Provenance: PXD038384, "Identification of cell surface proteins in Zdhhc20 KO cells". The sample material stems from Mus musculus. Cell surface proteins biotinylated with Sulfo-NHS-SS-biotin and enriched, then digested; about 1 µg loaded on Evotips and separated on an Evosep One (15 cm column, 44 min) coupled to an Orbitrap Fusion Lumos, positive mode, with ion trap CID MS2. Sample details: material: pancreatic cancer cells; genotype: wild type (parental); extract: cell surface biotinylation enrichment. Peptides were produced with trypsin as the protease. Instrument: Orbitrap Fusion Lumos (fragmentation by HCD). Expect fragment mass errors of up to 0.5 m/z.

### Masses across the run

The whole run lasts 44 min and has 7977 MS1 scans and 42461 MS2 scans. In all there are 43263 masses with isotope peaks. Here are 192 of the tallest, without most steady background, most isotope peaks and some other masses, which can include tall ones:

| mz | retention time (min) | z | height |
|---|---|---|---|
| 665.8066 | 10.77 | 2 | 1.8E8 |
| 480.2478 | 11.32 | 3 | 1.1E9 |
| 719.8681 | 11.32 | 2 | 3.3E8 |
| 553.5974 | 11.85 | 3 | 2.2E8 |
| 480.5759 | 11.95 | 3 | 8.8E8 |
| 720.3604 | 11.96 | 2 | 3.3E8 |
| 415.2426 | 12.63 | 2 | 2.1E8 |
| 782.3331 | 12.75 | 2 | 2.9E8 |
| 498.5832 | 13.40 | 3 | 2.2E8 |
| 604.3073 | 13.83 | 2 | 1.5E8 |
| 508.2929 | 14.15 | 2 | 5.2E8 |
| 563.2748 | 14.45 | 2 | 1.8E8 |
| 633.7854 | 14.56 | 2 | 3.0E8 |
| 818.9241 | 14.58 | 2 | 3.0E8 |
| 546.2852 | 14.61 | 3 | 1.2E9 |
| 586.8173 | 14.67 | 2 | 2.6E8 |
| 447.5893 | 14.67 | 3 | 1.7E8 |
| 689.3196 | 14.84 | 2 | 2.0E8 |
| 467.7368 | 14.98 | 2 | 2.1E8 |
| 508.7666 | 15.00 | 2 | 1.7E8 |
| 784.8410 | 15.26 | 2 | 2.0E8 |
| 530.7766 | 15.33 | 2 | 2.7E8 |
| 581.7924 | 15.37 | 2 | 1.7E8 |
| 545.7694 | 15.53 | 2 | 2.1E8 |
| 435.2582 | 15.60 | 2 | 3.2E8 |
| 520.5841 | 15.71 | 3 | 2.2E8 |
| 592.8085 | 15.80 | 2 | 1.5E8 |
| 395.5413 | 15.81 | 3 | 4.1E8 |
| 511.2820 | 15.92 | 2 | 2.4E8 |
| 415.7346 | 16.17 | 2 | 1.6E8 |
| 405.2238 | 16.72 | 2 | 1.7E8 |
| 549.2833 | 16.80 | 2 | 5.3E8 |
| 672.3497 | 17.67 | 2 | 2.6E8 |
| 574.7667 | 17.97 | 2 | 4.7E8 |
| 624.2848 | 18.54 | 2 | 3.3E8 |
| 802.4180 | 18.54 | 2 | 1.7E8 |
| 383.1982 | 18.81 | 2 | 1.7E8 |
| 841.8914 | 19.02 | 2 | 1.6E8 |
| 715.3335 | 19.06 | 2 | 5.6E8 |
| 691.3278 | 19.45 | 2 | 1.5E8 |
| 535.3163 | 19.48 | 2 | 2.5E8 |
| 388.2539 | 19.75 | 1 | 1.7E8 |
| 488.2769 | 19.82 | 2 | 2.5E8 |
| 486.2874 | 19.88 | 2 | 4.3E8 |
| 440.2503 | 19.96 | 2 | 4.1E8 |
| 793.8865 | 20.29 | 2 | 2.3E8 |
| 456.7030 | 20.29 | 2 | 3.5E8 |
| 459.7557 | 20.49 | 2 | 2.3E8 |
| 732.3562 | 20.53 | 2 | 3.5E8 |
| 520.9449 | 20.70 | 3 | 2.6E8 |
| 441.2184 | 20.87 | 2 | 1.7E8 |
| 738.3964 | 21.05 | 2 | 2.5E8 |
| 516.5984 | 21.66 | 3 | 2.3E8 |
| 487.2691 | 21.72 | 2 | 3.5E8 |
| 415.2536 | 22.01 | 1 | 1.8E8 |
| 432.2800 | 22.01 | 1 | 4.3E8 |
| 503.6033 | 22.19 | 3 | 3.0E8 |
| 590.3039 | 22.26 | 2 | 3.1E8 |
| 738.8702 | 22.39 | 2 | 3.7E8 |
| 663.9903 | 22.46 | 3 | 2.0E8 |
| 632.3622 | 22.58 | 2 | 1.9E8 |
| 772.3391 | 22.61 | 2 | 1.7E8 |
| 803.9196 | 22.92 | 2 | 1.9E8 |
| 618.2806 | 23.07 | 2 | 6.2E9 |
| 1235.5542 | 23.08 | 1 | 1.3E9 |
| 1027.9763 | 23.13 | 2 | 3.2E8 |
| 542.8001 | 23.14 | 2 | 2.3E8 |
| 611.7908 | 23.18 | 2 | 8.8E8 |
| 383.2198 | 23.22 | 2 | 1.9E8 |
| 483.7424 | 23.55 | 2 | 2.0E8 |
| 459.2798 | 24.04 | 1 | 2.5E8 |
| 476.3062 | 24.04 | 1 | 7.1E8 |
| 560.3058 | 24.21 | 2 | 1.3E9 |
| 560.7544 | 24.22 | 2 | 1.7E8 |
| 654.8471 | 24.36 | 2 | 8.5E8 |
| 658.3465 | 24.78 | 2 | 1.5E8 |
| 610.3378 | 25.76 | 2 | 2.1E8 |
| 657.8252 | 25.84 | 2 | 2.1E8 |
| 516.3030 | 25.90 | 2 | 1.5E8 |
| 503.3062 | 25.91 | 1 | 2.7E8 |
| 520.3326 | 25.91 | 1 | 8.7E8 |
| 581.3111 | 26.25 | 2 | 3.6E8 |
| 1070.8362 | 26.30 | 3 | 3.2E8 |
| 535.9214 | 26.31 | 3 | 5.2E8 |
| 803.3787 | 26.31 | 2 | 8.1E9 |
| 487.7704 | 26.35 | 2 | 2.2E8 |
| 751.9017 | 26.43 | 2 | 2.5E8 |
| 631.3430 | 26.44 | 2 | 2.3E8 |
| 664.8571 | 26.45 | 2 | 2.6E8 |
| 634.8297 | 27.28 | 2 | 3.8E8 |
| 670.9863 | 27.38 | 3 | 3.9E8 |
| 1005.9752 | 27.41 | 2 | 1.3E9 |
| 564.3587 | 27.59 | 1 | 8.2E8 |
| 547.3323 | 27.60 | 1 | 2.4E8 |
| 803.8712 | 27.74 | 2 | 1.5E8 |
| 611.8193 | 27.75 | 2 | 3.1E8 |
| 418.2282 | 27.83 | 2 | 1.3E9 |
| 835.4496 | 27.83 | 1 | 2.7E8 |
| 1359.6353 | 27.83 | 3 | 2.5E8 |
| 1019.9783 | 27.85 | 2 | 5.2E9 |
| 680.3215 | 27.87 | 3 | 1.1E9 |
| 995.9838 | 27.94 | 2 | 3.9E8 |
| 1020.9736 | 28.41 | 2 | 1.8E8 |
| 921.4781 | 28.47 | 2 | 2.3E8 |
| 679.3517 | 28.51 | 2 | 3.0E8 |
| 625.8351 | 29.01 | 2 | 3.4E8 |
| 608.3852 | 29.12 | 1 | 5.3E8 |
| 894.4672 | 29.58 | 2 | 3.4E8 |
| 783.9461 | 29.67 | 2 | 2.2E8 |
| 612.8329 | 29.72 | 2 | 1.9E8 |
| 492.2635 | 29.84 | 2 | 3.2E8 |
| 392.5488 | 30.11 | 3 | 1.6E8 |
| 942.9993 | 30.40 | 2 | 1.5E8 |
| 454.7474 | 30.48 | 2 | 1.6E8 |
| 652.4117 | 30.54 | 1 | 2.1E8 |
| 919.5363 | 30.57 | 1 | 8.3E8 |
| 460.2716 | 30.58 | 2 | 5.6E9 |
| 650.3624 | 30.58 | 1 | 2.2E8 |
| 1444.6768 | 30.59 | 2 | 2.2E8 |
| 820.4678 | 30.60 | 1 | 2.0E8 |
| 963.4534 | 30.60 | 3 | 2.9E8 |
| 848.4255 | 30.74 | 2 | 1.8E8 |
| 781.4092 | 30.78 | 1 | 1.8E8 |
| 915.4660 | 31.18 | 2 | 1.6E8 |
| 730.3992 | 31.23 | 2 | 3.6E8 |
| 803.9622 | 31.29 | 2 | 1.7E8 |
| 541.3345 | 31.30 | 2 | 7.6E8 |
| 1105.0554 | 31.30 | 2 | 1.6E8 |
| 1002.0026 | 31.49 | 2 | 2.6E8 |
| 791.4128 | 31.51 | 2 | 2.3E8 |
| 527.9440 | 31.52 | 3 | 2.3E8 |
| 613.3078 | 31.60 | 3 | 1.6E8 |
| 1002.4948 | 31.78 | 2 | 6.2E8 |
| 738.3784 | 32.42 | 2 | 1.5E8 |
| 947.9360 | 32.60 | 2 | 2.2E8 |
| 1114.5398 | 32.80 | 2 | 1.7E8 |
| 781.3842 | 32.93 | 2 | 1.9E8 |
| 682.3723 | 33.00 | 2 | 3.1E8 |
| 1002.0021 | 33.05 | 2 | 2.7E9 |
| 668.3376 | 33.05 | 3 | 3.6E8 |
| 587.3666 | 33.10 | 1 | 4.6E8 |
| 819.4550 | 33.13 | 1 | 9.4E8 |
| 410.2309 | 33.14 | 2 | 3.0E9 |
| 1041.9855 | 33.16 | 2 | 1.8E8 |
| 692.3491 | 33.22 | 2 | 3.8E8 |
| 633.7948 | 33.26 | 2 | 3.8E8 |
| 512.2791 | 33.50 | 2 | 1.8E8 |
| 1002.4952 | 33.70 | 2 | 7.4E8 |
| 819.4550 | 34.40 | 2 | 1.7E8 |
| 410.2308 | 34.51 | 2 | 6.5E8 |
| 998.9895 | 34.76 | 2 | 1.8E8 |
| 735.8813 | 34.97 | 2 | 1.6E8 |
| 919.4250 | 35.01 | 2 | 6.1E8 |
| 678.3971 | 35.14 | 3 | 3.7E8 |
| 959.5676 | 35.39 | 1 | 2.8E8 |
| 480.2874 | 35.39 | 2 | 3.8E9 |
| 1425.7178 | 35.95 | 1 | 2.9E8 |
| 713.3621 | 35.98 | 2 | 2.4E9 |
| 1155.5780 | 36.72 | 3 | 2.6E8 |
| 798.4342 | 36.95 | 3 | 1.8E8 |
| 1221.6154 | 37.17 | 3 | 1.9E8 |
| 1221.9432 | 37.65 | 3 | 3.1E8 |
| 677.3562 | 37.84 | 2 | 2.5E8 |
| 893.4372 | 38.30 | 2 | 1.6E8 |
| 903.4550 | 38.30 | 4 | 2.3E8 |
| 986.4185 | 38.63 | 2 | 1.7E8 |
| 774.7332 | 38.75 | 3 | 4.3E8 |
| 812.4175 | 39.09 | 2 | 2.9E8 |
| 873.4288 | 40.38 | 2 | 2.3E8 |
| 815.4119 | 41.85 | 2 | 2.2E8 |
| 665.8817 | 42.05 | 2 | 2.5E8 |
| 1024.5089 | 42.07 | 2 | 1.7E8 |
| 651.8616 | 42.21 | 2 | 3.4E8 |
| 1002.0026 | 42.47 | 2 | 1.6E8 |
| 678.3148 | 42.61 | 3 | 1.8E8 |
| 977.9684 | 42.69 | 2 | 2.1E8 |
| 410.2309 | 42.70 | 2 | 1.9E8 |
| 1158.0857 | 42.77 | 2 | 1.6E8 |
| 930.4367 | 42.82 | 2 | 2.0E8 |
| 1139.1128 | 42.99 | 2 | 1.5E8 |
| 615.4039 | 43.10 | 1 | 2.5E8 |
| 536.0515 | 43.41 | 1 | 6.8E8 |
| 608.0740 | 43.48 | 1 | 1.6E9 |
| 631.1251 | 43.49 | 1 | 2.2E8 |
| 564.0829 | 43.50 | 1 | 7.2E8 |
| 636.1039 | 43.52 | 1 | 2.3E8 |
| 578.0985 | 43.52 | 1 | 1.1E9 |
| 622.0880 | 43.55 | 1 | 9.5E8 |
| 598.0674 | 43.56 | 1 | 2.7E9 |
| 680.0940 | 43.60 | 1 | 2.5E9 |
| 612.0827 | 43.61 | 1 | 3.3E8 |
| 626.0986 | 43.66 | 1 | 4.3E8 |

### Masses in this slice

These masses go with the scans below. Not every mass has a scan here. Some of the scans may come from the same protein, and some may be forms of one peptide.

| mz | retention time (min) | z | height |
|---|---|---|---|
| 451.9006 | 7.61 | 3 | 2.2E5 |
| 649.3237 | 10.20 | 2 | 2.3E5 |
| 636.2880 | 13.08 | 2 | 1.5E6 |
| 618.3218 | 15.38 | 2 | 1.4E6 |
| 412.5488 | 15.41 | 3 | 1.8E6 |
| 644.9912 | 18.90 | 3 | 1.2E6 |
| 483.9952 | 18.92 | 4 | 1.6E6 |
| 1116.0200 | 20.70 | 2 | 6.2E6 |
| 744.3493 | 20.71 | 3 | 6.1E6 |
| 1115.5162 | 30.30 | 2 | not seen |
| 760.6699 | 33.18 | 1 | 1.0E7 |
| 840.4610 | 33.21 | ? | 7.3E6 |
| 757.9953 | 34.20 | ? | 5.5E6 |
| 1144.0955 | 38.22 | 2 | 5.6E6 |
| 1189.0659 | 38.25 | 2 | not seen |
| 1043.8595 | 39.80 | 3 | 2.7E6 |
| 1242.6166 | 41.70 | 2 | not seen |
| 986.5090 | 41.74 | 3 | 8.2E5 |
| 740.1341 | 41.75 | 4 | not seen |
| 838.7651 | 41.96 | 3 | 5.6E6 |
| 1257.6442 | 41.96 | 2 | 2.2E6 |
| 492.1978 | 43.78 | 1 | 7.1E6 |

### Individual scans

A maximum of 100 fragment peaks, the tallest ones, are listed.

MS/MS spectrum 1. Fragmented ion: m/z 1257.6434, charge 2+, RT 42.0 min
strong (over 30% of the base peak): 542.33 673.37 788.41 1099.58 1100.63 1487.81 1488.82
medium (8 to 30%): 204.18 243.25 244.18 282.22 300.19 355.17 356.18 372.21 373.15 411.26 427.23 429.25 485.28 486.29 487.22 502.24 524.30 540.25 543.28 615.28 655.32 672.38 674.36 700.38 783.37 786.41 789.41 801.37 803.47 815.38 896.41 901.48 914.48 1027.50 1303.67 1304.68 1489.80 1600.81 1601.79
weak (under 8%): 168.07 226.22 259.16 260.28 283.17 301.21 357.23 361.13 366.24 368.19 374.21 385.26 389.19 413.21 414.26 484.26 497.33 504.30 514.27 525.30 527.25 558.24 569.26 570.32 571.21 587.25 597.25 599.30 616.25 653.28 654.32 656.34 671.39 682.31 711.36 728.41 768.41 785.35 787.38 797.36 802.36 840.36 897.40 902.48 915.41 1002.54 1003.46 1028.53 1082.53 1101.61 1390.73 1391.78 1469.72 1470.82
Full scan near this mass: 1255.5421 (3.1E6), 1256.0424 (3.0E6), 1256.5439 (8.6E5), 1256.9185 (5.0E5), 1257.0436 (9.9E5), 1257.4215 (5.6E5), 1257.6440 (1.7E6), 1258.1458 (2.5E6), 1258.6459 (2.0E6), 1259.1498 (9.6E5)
Best match: LSVLEEDQLPSGFPTIDMGPQLK
ID confidence: near certain
Lower-ranked matches: n/a
Source protein: Receptor-type tyrosine-protein phosphatase F (Ptprf, A2A8L5)
Matched peaks: 243.25 y2-NH3 | 260.28 y2 | 282.22 b3-H2O | 300.19 b3 | 385.26 a4 | 413.21 b4 | 485.28 y4 | 514.27 a5 | 524.30 b5-H2O or y5-H2O | 542.33 y5 or b5 | 653.28 b6-H2O | 654.32 b6-NH3 | 655.32 y6-H2O | 671.39 b6 | 673.37 y6 | 674.36 y6 isotope | 768.41 b7-H2O | 786.41 b7 | 787.38 b7 isotope | 788.41 y7 | 789.41 y7 isotope | 896.41 b8-H2O | 901.48 y8 | 902.48 y8 isotope | 914.48 b8 | 915.41 b8 isotope | 1002.54 y9 | 1027.50 b9 | 1028.53 b9 isotope | 1082.53 y10-NH3 | 1099.58 y10 | 1100.63 y10 isotope | 1303.67 y12 | 1304.68 y12 isotope | 1390.73 y13 | 1391.78 y13 isotope | 1469.72 y14-H2O | 1470.82 y14-NH3 | 1487.81 y14 | 1488.82 y14 isotope | 1600.81 y15 | 1601.79 y15 isotope

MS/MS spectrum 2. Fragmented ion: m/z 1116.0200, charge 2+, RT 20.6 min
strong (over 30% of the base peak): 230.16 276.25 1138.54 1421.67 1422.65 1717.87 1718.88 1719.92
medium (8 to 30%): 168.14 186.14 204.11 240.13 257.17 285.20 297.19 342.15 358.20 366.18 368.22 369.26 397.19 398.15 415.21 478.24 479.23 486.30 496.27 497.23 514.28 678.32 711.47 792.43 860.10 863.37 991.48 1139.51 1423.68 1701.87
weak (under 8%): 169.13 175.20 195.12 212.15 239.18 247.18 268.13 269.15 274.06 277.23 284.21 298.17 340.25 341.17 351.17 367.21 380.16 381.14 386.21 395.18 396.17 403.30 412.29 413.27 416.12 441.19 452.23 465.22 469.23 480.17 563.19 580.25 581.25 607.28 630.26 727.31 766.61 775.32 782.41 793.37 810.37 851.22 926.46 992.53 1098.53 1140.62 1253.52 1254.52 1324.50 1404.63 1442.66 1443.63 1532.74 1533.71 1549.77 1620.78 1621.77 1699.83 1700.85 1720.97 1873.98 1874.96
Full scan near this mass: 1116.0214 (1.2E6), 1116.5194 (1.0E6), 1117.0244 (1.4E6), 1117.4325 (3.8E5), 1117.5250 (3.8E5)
Best match: TQQGVPAQPADFQANAESDTR
ID confidence: near certain
Lower-ranked matches: n/a
Source protein: Receptor-type tyrosine-protein phosphatase F (Ptprf, A2A8L5)
Matched peaks: 175.20 y1 | 212.15 b2-H2O | 230.16 b2 | 276.25 y2 | 340.25 b3-H2O | 341.17 b3-NH3 | 358.20 b3 | 397.19 b4-H2O | 398.15 b4-NH3 | 415.21 b4 | 416.12 b4 isotope | 478.24 y4 | 486.30 a5 | 496.27 b5-H2O | 497.23 b5-NH3 | 514.28 b5 | 607.28 y5 | 678.32 y6 | 711.47 y13++ | 782.41 a8 | 792.43 b8-H2O or y7 | 810.37 b8 | 863.37 y8 | 991.48 y9 | 992.53 y9 isotope | 1138.54 y10 | 1139.51 y10 isotope | 1253.52 y11 | 1254.52 y11 isotope | 1324.50 y12 | 1404.63 y13-NH3 | 1421.67 y13 | 1422.65 b14-NH3 | 1423.68 b14-NH3 isotope | 1532.74 y14-NH3 | 1533.71 y14-NH3 isotope | 1549.77 y14 | 1620.78 y15 | 1699.83 y16-H2O | 1700.85 y16-NH3 | 1701.87 y16-NH3 isotope | 1717.87 y16 | 1718.88 y16 isotope | 1873.98 y18

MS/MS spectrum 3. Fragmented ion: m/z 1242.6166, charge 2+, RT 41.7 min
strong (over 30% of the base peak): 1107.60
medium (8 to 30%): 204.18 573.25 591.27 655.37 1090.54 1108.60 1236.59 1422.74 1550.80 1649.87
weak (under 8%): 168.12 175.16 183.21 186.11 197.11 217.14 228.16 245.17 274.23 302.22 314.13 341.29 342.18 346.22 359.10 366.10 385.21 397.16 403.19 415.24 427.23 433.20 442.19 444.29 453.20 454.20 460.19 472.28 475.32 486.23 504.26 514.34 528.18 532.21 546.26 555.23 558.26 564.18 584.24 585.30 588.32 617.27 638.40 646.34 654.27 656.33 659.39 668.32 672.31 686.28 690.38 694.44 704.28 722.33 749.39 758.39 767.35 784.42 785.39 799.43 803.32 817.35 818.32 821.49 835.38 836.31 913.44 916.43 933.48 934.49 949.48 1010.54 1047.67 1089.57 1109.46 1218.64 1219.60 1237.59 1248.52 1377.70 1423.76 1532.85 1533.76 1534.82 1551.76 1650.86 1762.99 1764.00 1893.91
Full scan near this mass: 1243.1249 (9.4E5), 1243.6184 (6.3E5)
Best match: MLSASTMLVQWEPPEEPNGLVR
ID confidence: near certain
Lower-ranked matches: n/a
Source protein: Receptor-type tyrosine-protein phosphatase F (Ptprf, A2A8L5)
Matched peaks: 175.16 y1 | 217.14 a2 | 245.17 b2 | 274.23 y2 | 314.13 b3-H2O | 385.21 b4-H2O | 403.19 b4 | 427.23 y4-NH3 | 444.29 y4 | 472.28 b5-H2O | 558.26 y5 | 573.25 b6-H2O | 591.27 b6 | 638.40 y6-NH3 | 655.37 y6 | 656.33 y6 isotope | 694.44 a7 | 704.28 b7-H2O | 722.33 b7 | 784.42 y7 | 785.39 y7 isotope | 817.35 b8-H2O | 835.38 b8 | 836.31 b8 isotope | 913.44 y8 | 916.43 b9-H2O | 934.49 b9 | 1010.54 y9 | 1089.57 y10-H2O | 1090.54 y10-NH3 | 1107.60 y10 | 1108.60 y10 isotope | 1218.64 y11-H2O | 1236.59 y11 | 1237.59 y11 isotope | 1248.52 b11 | 1377.70 b12 | 1422.74 y12 | 1423.76 y12 isotope | 1532.85 y13-H2O | 1533.76 y13-NH3 | 1534.82 y13-NH3 isotope | 1550.80 y13 | 1551.76 y13 isotope | 1649.87 y14 | 1650.86 y14 isotope | 1762.99 y15 | 1764.00 y15 isotope | 1893.91 y16

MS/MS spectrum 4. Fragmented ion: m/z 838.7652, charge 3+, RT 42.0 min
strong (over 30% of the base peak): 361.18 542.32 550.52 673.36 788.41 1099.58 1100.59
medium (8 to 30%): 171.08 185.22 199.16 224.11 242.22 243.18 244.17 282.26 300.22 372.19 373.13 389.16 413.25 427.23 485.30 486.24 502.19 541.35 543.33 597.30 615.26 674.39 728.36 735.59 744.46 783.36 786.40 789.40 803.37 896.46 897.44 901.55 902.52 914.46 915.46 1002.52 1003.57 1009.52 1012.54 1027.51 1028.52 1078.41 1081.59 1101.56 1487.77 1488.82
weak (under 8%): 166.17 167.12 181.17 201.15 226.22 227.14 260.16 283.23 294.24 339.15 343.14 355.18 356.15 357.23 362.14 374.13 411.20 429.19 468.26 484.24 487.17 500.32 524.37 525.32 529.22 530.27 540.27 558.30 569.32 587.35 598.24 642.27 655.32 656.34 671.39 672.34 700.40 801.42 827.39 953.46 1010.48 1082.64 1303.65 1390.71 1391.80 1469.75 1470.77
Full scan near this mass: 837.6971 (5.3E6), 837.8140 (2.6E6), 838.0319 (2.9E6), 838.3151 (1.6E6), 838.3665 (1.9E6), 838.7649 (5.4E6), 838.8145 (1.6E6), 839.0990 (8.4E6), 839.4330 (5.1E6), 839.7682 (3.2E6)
The same neutral mass as scan 1, in a different charge state and at about the same time. The peaks in common include scan 1's y6, y7, y8, y9, y10, y12, y13 and y14.
Best match: LSVLEEDQLPSGFPTIDMGPQLK
ID confidence: near certain
Lower-ranked matches: n/a
Source protein: Receptor-type tyrosine-protein phosphatase F (Ptprf, A2A8L5)
Matched peaks: 201.15 b2 | 242.22 y2-H2O | 260.16 y2 | 282.26 b3-H2O | 300.22 b3 | 413.25 b4 | 468.26 y4-NH3 | 485.30 y4 | 542.32 y5 or b5 | 550.52 y10++ | 597.30 b11-H2O++ | 655.32 y6-H2O | 656.34 y6-NH3 | 671.39 b6 | 673.36 y6 | 674.39 y6 isotope | 735.59 y14-H2O++ | 744.46 y14++ | 786.40 b7 | 788.41 y7 | 789.40 y7 isotope | 896.46 b8-H2O | 901.55 y8 | 902.52 y8 isotope | 914.46 b8 | 915.46 b8 isotope | 1002.52 y9 | 1003.57 y9 isotope | 1009.52 b9-H2O | 1027.51 b9 | 1028.52 b9 isotope | 1081.59 y10-H2O | 1099.58 y10 | 1100.59 y10 isotope | 1303.65 y12 | 1390.71 y13 | 1469.75 y14-H2O | 1470.77 y14-NH3 | 1487.77 y14 | 1488.82 y14 isotope

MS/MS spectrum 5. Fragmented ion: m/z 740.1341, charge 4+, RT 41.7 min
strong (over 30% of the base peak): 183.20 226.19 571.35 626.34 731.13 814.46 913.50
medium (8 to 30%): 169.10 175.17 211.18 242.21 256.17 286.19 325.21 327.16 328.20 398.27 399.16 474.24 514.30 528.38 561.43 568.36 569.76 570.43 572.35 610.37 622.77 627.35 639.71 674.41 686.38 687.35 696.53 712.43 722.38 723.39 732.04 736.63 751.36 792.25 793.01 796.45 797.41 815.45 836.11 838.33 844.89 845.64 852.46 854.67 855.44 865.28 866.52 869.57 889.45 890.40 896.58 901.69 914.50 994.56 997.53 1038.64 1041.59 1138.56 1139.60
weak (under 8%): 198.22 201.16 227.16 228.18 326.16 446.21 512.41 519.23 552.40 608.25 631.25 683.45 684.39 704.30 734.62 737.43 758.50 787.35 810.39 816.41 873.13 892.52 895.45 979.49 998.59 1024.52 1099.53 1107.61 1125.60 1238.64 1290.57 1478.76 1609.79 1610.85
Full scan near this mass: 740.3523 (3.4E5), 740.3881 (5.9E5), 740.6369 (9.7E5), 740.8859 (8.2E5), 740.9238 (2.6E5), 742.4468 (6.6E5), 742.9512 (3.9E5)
Best match: PLPASAFIEDGRFSLSMPQVQDPSLVR
ID confidence: near certain
Lower-ranked matches: n/a
Source protein: Receptor-type tyrosine-protein phosphatase F (Ptprf, A2A8L5)
Matched peaks: 175.17 y1 | 183.20 a2 | 211.18 b2 | 256.17 y2-H2O | 286.19 y5++ | 474.24 y4 | 519.23 b6-H2O | 571.35 y5 | 572.35 y5 isotope | 684.39 b7 | 686.38 y6 | 687.35 y6 isotope | 796.45 y7-H2O | 797.41 b8 | 814.46 y7 | 815.45 y7 isotope | 836.11 b16-H2O++ | 844.89 b16++ | 852.46 y15++ | 895.45 y8-H2O | 901.69 b17-H2O++ | 913.50 y8 | 914.50 y8 isotope | 1041.59 y9 | 1138.56 y10 | 1139.60 y10 isotope

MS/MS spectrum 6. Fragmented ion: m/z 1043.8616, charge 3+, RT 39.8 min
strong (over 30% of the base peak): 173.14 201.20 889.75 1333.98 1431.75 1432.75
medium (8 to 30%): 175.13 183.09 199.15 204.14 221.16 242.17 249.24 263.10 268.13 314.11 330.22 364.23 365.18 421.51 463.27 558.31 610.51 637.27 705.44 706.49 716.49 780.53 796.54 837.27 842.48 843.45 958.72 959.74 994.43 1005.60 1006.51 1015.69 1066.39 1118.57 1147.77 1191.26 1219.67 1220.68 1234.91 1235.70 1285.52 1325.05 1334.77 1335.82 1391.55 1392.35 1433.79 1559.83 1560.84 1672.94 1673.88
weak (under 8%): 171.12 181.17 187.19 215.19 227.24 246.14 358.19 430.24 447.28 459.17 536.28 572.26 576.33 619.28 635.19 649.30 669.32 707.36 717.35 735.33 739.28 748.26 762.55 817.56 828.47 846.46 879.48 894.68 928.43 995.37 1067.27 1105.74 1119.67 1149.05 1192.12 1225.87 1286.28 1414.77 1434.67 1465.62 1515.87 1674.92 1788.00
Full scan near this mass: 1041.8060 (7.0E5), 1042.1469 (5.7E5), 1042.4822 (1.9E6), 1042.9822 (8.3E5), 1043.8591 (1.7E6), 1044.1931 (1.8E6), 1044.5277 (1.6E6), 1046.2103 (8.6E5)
Best match: VTFDPTSSYTLEDLKPDTLYHFQLAAR picked at isotope +1
ID confidence: near certain
Lower-ranked matches: n/a
Source protein: Receptor-type tyrosine-protein phosphatase F (Ptprf, A2A8L5)
Matched peaks: 173.14 a2 | 175.13 y1 | 183.09 b2-H2O | 201.20 b2 | 246.14 y2 | 330.22 b3-H2O | 430.24 y4 | 463.27 b4 | 558.31 y5 | 610.51 y10++ | 705.44 y6 | 716.49 y12++ | 748.26 b7 | 780.53 y13++ | 837.27 y14++ | 842.48 y7 | 843.45 y7 isotope | 889.75 y23+++ | 894.68 y15++ | 1005.60 y8 | 1006.51 y8 isotope | 1015.69 y17++ | 1066.39 y18++ | 1118.57 y9 | 1119.67 y9 isotope | 1147.77 y19++ | 1191.26 y20++ | 1219.67 y10 | 1220.68 y10 isotope | 1234.91 y21++ | 1333.98 y23++ | 1391.55 y24++ | 1414.77 y12-NH3 | 1431.75 y12 | 1432.75 y12 isotope | 1559.83 y13 | 1560.84 y13 isotope | 1672.94 y14 | 1673.88 y14 isotope | 1788.00 y15

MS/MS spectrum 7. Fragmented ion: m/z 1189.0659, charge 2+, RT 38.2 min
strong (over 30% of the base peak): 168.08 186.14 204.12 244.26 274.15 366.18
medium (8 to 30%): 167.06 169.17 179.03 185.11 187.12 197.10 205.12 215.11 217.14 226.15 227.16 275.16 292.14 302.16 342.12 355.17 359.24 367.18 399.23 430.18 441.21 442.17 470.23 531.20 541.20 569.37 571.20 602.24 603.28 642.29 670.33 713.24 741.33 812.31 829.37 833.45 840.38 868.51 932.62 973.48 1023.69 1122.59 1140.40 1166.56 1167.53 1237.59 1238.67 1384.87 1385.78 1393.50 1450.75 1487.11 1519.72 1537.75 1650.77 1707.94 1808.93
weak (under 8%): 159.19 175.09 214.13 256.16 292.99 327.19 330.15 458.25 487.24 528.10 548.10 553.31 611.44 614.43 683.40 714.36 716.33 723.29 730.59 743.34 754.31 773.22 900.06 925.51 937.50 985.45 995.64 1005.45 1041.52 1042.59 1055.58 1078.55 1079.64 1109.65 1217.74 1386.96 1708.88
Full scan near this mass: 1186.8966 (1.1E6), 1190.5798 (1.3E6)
Best match: VPEDQTGLSGGVASFVCQATGEPK
ID confidence: near certain
Lower-ranked matches: n/a
Source protein: Receptor-type tyrosine-protein phosphatase F (Ptprf, A2A8L5)
Matched peaks: 197.10 b2 | 226.15 y2-H2O | 227.16 y2-NH3 | 244.26 y2 | 355.17 y3-H2O | 430.18 y4 | 441.21 b4 | 531.20 y5 | 541.20 a5 | 569.37 b5 | 602.24 y6 | 642.29 a6 | 670.33 b6 | 730.59 y7 | 833.45 y8 | 840.38 b8 | 1041.52 b11 | 1079.64 y10 | 1122.59 b12-H2O | 1166.56 y11 | 1167.53 y11 isotope | 1237.59 y12 | 1238.67 y12 isotope | 1450.75 y15 | 1519.72 y16-H2O | 1537.75 y16 | 1650.77 y17 | 1707.94 y18 | 1708.88 y18 isotope | 1808.93 y19

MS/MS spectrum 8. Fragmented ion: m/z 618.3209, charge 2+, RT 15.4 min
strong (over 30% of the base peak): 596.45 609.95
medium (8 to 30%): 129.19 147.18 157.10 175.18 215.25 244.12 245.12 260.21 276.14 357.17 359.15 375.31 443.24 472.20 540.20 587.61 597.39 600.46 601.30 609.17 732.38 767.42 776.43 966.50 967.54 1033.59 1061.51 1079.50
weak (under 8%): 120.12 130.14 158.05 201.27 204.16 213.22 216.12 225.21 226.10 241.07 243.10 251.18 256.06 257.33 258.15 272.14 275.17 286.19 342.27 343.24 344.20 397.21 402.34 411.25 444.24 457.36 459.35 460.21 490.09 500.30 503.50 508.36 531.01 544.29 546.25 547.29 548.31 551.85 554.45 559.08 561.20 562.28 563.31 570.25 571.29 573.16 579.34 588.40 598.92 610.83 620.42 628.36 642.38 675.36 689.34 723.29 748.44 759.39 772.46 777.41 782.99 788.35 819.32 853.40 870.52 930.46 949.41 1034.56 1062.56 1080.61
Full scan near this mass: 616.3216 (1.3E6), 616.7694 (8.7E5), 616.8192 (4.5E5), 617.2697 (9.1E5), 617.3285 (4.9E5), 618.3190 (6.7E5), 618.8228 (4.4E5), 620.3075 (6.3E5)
Best match: RLNYQTPGMR
ID confidence: near certain
Lower-ranked matches: n/a
Source protein: Receptor-type tyrosine-protein phosphatase F (Ptprf, A2A8L5)
Matched peaks: 129.19 a1 | 157.10 y1-H2O | 175.18 y1 | 443.24 y4-NH3 | 460.21 y4 | 540.20 y9++ | 544.29 y5-NH3 | 547.29 b4 | 561.20 y5 | 609.17 precursor-H2O++ | 675.36 b5 | 689.34 y6 | 759.39 b6-NH3 | 776.43 b6 | 777.41 b6 isotope | 930.46 b8 | 949.41 y8-NH3 | 966.50 y8 | 1061.51 b9 | 1079.50 y9 | 1080.61 y9 isotope

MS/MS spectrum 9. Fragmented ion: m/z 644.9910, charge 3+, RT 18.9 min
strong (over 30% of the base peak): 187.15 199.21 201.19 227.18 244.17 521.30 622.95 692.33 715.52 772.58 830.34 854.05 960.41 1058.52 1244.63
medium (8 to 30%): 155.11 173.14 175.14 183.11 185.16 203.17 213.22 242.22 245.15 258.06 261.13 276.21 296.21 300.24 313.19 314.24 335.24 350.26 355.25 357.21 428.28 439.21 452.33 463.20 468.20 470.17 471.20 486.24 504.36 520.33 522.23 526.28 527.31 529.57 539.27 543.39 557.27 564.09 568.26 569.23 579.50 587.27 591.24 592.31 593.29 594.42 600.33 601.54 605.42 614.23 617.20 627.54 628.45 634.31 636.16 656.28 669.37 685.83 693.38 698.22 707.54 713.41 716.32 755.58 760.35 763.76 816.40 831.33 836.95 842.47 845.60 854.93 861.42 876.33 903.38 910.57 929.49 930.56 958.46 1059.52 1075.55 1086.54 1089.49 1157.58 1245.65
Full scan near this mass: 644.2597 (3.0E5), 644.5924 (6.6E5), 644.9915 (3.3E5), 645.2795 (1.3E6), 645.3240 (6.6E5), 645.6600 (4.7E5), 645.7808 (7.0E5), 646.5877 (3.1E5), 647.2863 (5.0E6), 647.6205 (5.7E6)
Best match: ILYNGQSVEVDGHSMRK
ID confidence: near certain
Lower-ranked matches: n/a
Source protein: Receptor-type tyrosine-protein phosphatase F (Ptprf, A2A8L5)
Matched peaks: 199.21 a2 | 227.18 b2 | 486.24 b4-H2O | 521.30 y4 | 543.39 b10-H2O++ or b5-H2O | 579.50 y10++ | 622.95 y11++ | 715.52 y13++ or y6 | 772.58 y14++ | 830.34 y7 | 831.33 y7 isotope | 854.05 y15++ | 910.57 y16++ | 929.49 y8 | 1058.52 y9 | 1059.52 y9 isotope | 1157.58 y10 | 1244.63 y11 | 1245.65 y11 isotope

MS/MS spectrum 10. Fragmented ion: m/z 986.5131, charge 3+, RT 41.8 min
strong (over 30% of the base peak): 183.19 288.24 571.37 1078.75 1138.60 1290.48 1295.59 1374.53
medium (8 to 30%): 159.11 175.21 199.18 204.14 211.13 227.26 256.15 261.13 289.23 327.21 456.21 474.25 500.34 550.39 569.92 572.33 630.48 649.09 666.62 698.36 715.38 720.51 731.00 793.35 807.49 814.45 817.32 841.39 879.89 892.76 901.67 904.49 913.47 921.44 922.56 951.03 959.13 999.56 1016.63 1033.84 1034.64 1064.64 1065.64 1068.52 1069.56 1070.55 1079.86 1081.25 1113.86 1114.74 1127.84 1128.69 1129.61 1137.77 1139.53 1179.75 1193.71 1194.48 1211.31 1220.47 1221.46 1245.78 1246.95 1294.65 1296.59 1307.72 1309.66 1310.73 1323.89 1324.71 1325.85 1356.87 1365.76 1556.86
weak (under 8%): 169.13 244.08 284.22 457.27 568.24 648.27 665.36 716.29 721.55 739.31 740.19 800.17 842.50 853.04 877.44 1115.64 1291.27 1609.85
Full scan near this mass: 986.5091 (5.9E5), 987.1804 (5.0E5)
The same neutral mass as scan 5, in a different charge state and at about the same time. The peaks in common include that scan's b2, y1, y4, y5, y7, y8 and y10.
Best match: PLPASAFIEDGRFSLSMPQVQDPSLVR
ID confidence: near certain
Lower-ranked matches: n/a
Source protein: Receptor-type tyrosine-protein phosphatase F (Ptprf, A2A8L5)
Matched peaks: 175.21 y1 | 183.19 a2 | 211.13 b2 | 256.15 y2-H2O | 456.21 y4-H2O | 457.27 y4-H2O isotope | 474.25 y4 | 569.92 y10++ | 571.37 y5 | 572.33 y5 isotope | 814.45 y7 | 901.67 b17-H2O++ | 913.47 y8 | 959.13 b18++ or y17++ | 1016.63 y18++ | 1081.25 y19++ | 1137.77 y20++ | 1138.60 y10 | 1139.53 y10 isotope | 1211.31 y21++ | 1246.95 y22++ | 1290.48 y23++ | 1325.85 y24++ | 1356.87 y12 | 1374.53 y25++ | 1556.86 y14

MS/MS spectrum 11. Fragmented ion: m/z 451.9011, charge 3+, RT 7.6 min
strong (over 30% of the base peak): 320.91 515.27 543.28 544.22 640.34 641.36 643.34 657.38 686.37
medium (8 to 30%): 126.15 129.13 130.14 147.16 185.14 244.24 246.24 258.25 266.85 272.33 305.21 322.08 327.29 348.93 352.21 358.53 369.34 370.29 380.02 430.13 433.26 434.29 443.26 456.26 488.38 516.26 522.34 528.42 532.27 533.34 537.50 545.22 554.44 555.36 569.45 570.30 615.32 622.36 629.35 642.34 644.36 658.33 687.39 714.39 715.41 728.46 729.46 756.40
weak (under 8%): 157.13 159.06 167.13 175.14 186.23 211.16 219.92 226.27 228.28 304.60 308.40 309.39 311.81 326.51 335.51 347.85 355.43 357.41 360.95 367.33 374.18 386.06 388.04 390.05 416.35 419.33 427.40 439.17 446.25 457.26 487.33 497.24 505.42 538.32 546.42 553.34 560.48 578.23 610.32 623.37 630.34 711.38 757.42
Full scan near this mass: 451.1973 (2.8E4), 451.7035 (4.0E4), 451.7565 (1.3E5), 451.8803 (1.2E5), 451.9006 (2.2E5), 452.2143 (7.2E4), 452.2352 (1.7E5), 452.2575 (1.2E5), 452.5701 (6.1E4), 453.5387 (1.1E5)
Best match: ARTGEQAPSSPPR
ID confidence: near certain
Lower-ranked matches: n/a
Source protein: Receptor-type tyrosine-protein phosphatase F (Ptprf, A2A8L5)
Matched peaks: 157.13 y1-H2O | 175.14 y1 | 211.16 b2-NH3 | 228.28 b2 | 258.25 b5++ | 272.33 y2 or y5++ | 320.91 y6++ | 352.21 y3-NH3 | 456.26 y4 | 457.26 y4 isotope | 497.24 b5-H2O | 515.27 b5 | 516.26 b5 isotope | 543.28 y5 | 640.34 y6 | 641.36 y6 isotope | 643.34 b6 | 644.36 b6 isotope | 711.38 y7 | 714.39 b7 | 715.41 b7 isotope

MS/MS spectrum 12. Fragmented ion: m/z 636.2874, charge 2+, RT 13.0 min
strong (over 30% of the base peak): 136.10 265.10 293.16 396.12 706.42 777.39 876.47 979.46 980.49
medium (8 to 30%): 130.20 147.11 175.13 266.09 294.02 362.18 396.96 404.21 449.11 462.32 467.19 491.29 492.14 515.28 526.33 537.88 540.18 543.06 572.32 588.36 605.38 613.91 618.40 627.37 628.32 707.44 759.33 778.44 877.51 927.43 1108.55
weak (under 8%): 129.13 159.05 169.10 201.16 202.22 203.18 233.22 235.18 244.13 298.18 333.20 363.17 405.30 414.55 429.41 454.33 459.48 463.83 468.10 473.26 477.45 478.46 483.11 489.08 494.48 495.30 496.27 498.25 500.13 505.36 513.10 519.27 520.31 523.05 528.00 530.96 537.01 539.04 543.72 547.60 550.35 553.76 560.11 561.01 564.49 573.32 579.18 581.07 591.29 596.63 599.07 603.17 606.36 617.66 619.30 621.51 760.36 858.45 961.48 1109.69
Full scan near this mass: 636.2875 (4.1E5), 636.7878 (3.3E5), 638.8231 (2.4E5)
Best match: YECVATNSAGTR
ID confidence: near certain
Lower-ranked matches: n/a
Source protein: Receptor-type tyrosine-protein phosphatase F (Ptprf, A2A8L5) (or a close relative)
Matched peaks: 175.13 y1 | 265.10 a2 | 293.16 b2 | 333.20 y3 | 396.12 b3 | 396.96 b3 isotope | 404.21 y4 | 467.19 a4 | 473.26 y5-H2O | 491.29 y5 | 495.30 b4 | 588.36 y6-NH3 | 605.38 y6 | 606.36 y6 isotope | 627.37 precursor-H2O++ | 706.42 y7 | 707.44 y7 isotope | 759.33 y8-H2O | 777.39 y8 | 778.44 y8 isotope | 858.45 y9-H2O | 876.47 y9 | 877.51 y9 isotope | 961.48 y10-H2O | 979.46 y10 | 980.49 y10 isotope | 1108.55 y11 | 1109.69 y11 isotope

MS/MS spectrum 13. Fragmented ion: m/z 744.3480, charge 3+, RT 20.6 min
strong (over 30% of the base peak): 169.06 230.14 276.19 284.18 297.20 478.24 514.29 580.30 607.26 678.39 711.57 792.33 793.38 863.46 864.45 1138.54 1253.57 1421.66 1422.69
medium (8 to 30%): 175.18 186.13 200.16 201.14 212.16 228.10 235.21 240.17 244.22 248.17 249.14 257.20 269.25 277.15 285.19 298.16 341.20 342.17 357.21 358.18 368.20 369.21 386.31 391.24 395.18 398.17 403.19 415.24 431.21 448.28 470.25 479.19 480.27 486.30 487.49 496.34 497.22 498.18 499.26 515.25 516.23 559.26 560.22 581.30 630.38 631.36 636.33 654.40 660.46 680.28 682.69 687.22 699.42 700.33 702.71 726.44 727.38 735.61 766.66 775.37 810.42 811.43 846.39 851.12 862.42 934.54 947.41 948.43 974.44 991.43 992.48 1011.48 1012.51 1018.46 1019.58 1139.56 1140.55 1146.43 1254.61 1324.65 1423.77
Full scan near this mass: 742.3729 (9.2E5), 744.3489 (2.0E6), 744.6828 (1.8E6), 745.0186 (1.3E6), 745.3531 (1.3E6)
Same neutral mass as scan 2, at another charge and at about the same time. Recurring here: scan 2's y6, y8, y9, y10, y11, y12, y13 and y13++.
Best match: TQQGVPAQPADFQANAESDTR
ID confidence: near certain
Lower-ranked matches: n/a
Source protein: Receptor-type tyrosine-protein phosphatase F (Ptprf, A2A8L5)
Matched peaks: 175.18 y1 | 212.16 b2-H2O | 230.14 b2 | 276.19 y2 | 341.20 b3-NH3 | 391.24 y3 | 398.17 b4-NH3 | 415.24 b4 | 478.24 y4 | 479.19 y4 isotope | 486.30 a5 | 496.34 y9++ or b5-H2O | 514.29 b5 | 515.25 b5 isotope | 607.26 y5 | 678.39 y6 | 711.57 y13++ | 775.37 y14++ or y7-NH3 | 792.33 y7 | 793.38 y7 isotope | 810.42 b8 | 846.39 y8-NH3 | 863.46 y8 | 864.45 y8 isotope | 974.44 y9-NH3 | 991.43 y9 | 992.48 y9 isotope | 1138.54 y10 | 1139.56 y10 isotope | 1253.57 y11 | 1254.61 y11 isotope | 1324.65 y12 | 1421.66 y13 | 1422.69 y13 isotope

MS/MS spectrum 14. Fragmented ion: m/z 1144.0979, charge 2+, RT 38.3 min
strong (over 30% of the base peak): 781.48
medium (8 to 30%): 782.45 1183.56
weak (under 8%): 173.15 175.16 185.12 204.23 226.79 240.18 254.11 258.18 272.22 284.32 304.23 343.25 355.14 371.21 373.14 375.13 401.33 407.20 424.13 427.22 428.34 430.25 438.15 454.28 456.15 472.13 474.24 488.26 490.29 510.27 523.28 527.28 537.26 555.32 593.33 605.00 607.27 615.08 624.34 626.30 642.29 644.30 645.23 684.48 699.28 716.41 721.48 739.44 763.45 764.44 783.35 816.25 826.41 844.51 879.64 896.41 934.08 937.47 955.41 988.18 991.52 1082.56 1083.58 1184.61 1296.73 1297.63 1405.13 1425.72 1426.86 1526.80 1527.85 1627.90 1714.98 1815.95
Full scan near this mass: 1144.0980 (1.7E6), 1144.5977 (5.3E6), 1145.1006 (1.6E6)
Best match: VTGLTTSTTELTWDPPVLAER
ID confidence: near certain
Lower-ranked matches: n/a
Source protein: Receptor-type tyrosine-protein phosphatase F (Ptprf, A2A8L5)
Matched peaks: 175.16 y1 | 240.18 b3-H2O | 258.18 b3 | 343.25 a4 | 371.21 b4 | 454.28 b5-H2O | 488.26 y4 | 555.32 b6-H2O | 684.48 y6 | 764.44 y7-NH3 | 781.48 y7 | 782.45 y7 isotope | 896.41 y8 | 991.52 b10 | 1082.56 y9 | 1083.58 y9 isotope | 1183.56 y10 | 1184.61 y10 isotope | 1296.73 y11 | 1297.63 y11 isotope | 1425.72 y12 | 1426.86 y12 isotope | 1526.80 y13 | 1527.85 y13 isotope | 1627.90 y14 | 1714.98 y15

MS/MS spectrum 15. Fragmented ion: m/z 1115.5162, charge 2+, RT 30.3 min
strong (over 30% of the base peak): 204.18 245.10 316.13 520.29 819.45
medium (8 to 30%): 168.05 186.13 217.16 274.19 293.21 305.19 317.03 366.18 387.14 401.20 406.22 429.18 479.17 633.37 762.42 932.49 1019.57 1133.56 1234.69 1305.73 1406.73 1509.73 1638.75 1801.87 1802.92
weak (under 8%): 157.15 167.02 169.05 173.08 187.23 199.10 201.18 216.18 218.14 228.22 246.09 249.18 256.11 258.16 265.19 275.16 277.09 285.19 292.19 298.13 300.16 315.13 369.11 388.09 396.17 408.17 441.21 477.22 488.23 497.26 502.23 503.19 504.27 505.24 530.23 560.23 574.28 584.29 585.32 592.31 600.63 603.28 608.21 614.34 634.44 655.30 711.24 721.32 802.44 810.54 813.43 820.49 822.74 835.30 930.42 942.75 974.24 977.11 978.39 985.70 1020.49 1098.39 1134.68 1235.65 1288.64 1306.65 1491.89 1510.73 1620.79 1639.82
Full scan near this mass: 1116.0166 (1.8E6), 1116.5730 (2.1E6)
Best match: DEAIYECTATNSLGEINTSAK
ID confidence: near certain
Lower-ranked matches: n/a
Source protein: Receptor-type tyrosine-protein phosphatase F (Ptprf, A2A8L5)
Matched peaks: 201.18 y2-NH3 | 217.16 a2 | 218.14 y2 | 245.10 b2 | 298.13 b3-H2O | 305.19 y3 | 316.13 b3 | 401.20 a4 | 406.22 y4 | 429.18 b4 | 503.19 y5-NH3 | 520.29 y5 | 574.28 b5-H2O | 592.31 b5 | 633.37 y6 | 634.44 y6 isotope | 721.32 b6 | 762.42 y7 | 802.44 y8-NH3 | 819.45 y8 | 820.49 y8 isotope | 932.49 y9 | 978.39 b9-H2O | 1019.57 y10 | 1020.49 y10 isotope | 1133.56 y11 | 1134.68 y11 isotope | 1234.69 y12 | 1235.65 y12 isotope | 1288.64 y13-NH3 | 1305.73 y13 | 1306.65 y13 isotope | 1406.73 y14 | 1509.73 y15 | 1510.73 y15 isotope | 1620.79 y16-H2O | 1638.75 y16 | 1639.82 y16 isotope | 1801.87 y17 | 1802.92 y17 isotope

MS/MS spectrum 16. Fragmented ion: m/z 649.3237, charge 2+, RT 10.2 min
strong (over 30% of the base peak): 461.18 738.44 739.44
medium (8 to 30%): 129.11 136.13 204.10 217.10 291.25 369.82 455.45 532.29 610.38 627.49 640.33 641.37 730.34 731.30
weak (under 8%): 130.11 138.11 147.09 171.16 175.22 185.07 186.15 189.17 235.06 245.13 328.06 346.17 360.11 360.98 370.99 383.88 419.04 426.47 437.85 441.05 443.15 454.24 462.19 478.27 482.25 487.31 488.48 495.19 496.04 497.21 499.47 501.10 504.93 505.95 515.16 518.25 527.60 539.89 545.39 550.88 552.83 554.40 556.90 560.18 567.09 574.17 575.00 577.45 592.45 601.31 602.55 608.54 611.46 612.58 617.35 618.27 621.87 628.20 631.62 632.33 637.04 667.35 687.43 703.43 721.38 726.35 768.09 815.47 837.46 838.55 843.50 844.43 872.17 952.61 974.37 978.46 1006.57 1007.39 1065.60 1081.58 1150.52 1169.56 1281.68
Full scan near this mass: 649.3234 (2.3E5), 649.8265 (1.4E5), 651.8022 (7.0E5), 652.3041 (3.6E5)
Best match: TDEDVPSGPPRK
ID confidence: near certain
Lower-ranked matches: n/a
Source protein: Receptor-type tyrosine-protein phosphatase F (Ptprf, A2A8L5) (or a close relative)
Matched peaks: 129.11 y1-H2O | 147.09 y1 | 189.17 a2 | 217.10 b2 | 328.06 b3-H2O | 346.17 b3 | 369.82 y7++ | 443.15 b4-H2O | 461.18 b4 | 462.19 b4 isotope | 532.29 a5 | 554.40 y5 | 560.18 b5 | 640.33 precursor-H2O++ | 641.37 y6 | 721.38 y7-NH3 | 726.35 b7-H2O | 738.44 y7 | 739.44 y7 isotope | 837.46 y8 | 838.55 y8 isotope | 952.61 y9 | 1081.58 y10

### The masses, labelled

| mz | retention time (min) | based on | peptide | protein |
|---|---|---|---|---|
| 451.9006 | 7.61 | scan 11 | ARTGEQAPSSPPR | Ptprf |
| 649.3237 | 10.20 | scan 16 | TDEDVPSGPPRK | Ptprf (or a close relative) |
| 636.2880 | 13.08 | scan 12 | YECVATNSAGTR | Ptprf (or a close relative) |
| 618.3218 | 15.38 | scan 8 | RLNYQTPGMR | Ptprf |
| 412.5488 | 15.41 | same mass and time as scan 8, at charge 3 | RLNYQTPGMR | Ptprf |
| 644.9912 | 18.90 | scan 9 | ILYNGQSVEVDGHSMRK | Ptprf |
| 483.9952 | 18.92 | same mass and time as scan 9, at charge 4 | ILYNGQSVEVDGHSMRK | Ptprf |
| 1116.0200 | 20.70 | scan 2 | TQQGVPAQPADFQANAESDTR | Ptprf |
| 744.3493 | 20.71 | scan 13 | TQQGVPAQPADFQANAESDTR | Ptprf |
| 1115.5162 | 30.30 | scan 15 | DEAIYECTATNSLGEINTSAK | Ptprf |
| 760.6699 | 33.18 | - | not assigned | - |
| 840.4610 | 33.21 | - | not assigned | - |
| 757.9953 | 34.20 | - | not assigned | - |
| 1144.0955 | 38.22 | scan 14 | VTGLTTSTTELTWDPPVLAER | Ptprf |
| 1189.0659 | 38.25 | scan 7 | VPEDQTGLSGGVASFVCQATGEPK | Ptprf |
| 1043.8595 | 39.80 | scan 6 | VTFDPTSSYTLEDLKPDTLYHFQLAAR picked at isotope +1 | Ptprf |
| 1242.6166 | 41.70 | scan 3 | MLSASTMLVQWEPPEEPNGLVR | Ptprf |
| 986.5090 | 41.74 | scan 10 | PLPASAFIEDGRFSLSMPQVQDPSLVR | Ptprf |
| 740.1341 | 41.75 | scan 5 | PLPASAFIEDGRFSLSMPQVQDPSLVR | Ptprf |
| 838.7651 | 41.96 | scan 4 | LSVLEEDQLPSGFPTIDMGPQLK | Ptprf |
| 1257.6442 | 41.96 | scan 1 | LSVLEEDQLPSGFPTIDMGPQLK | Ptprf |
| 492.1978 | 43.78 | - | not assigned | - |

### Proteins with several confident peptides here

- Scans 1, 2, 3, 4, 5, 6, 7, 8, 9, 10, 11, 12, 13, 14, 15 and 16: 13 peptides of Receptor-type tyrosine-protein phosphatase F (Ptprf, A2A8L5). These scans cover residues 38-61, 101-144, 205-216, 406-418, 424-445, 507-527, 559-585, 703-714, 915-935, 1037-1053, 1095-1121 and 1309-1318 of its 1898 residues. 2 of the peptides could also come from a close relative.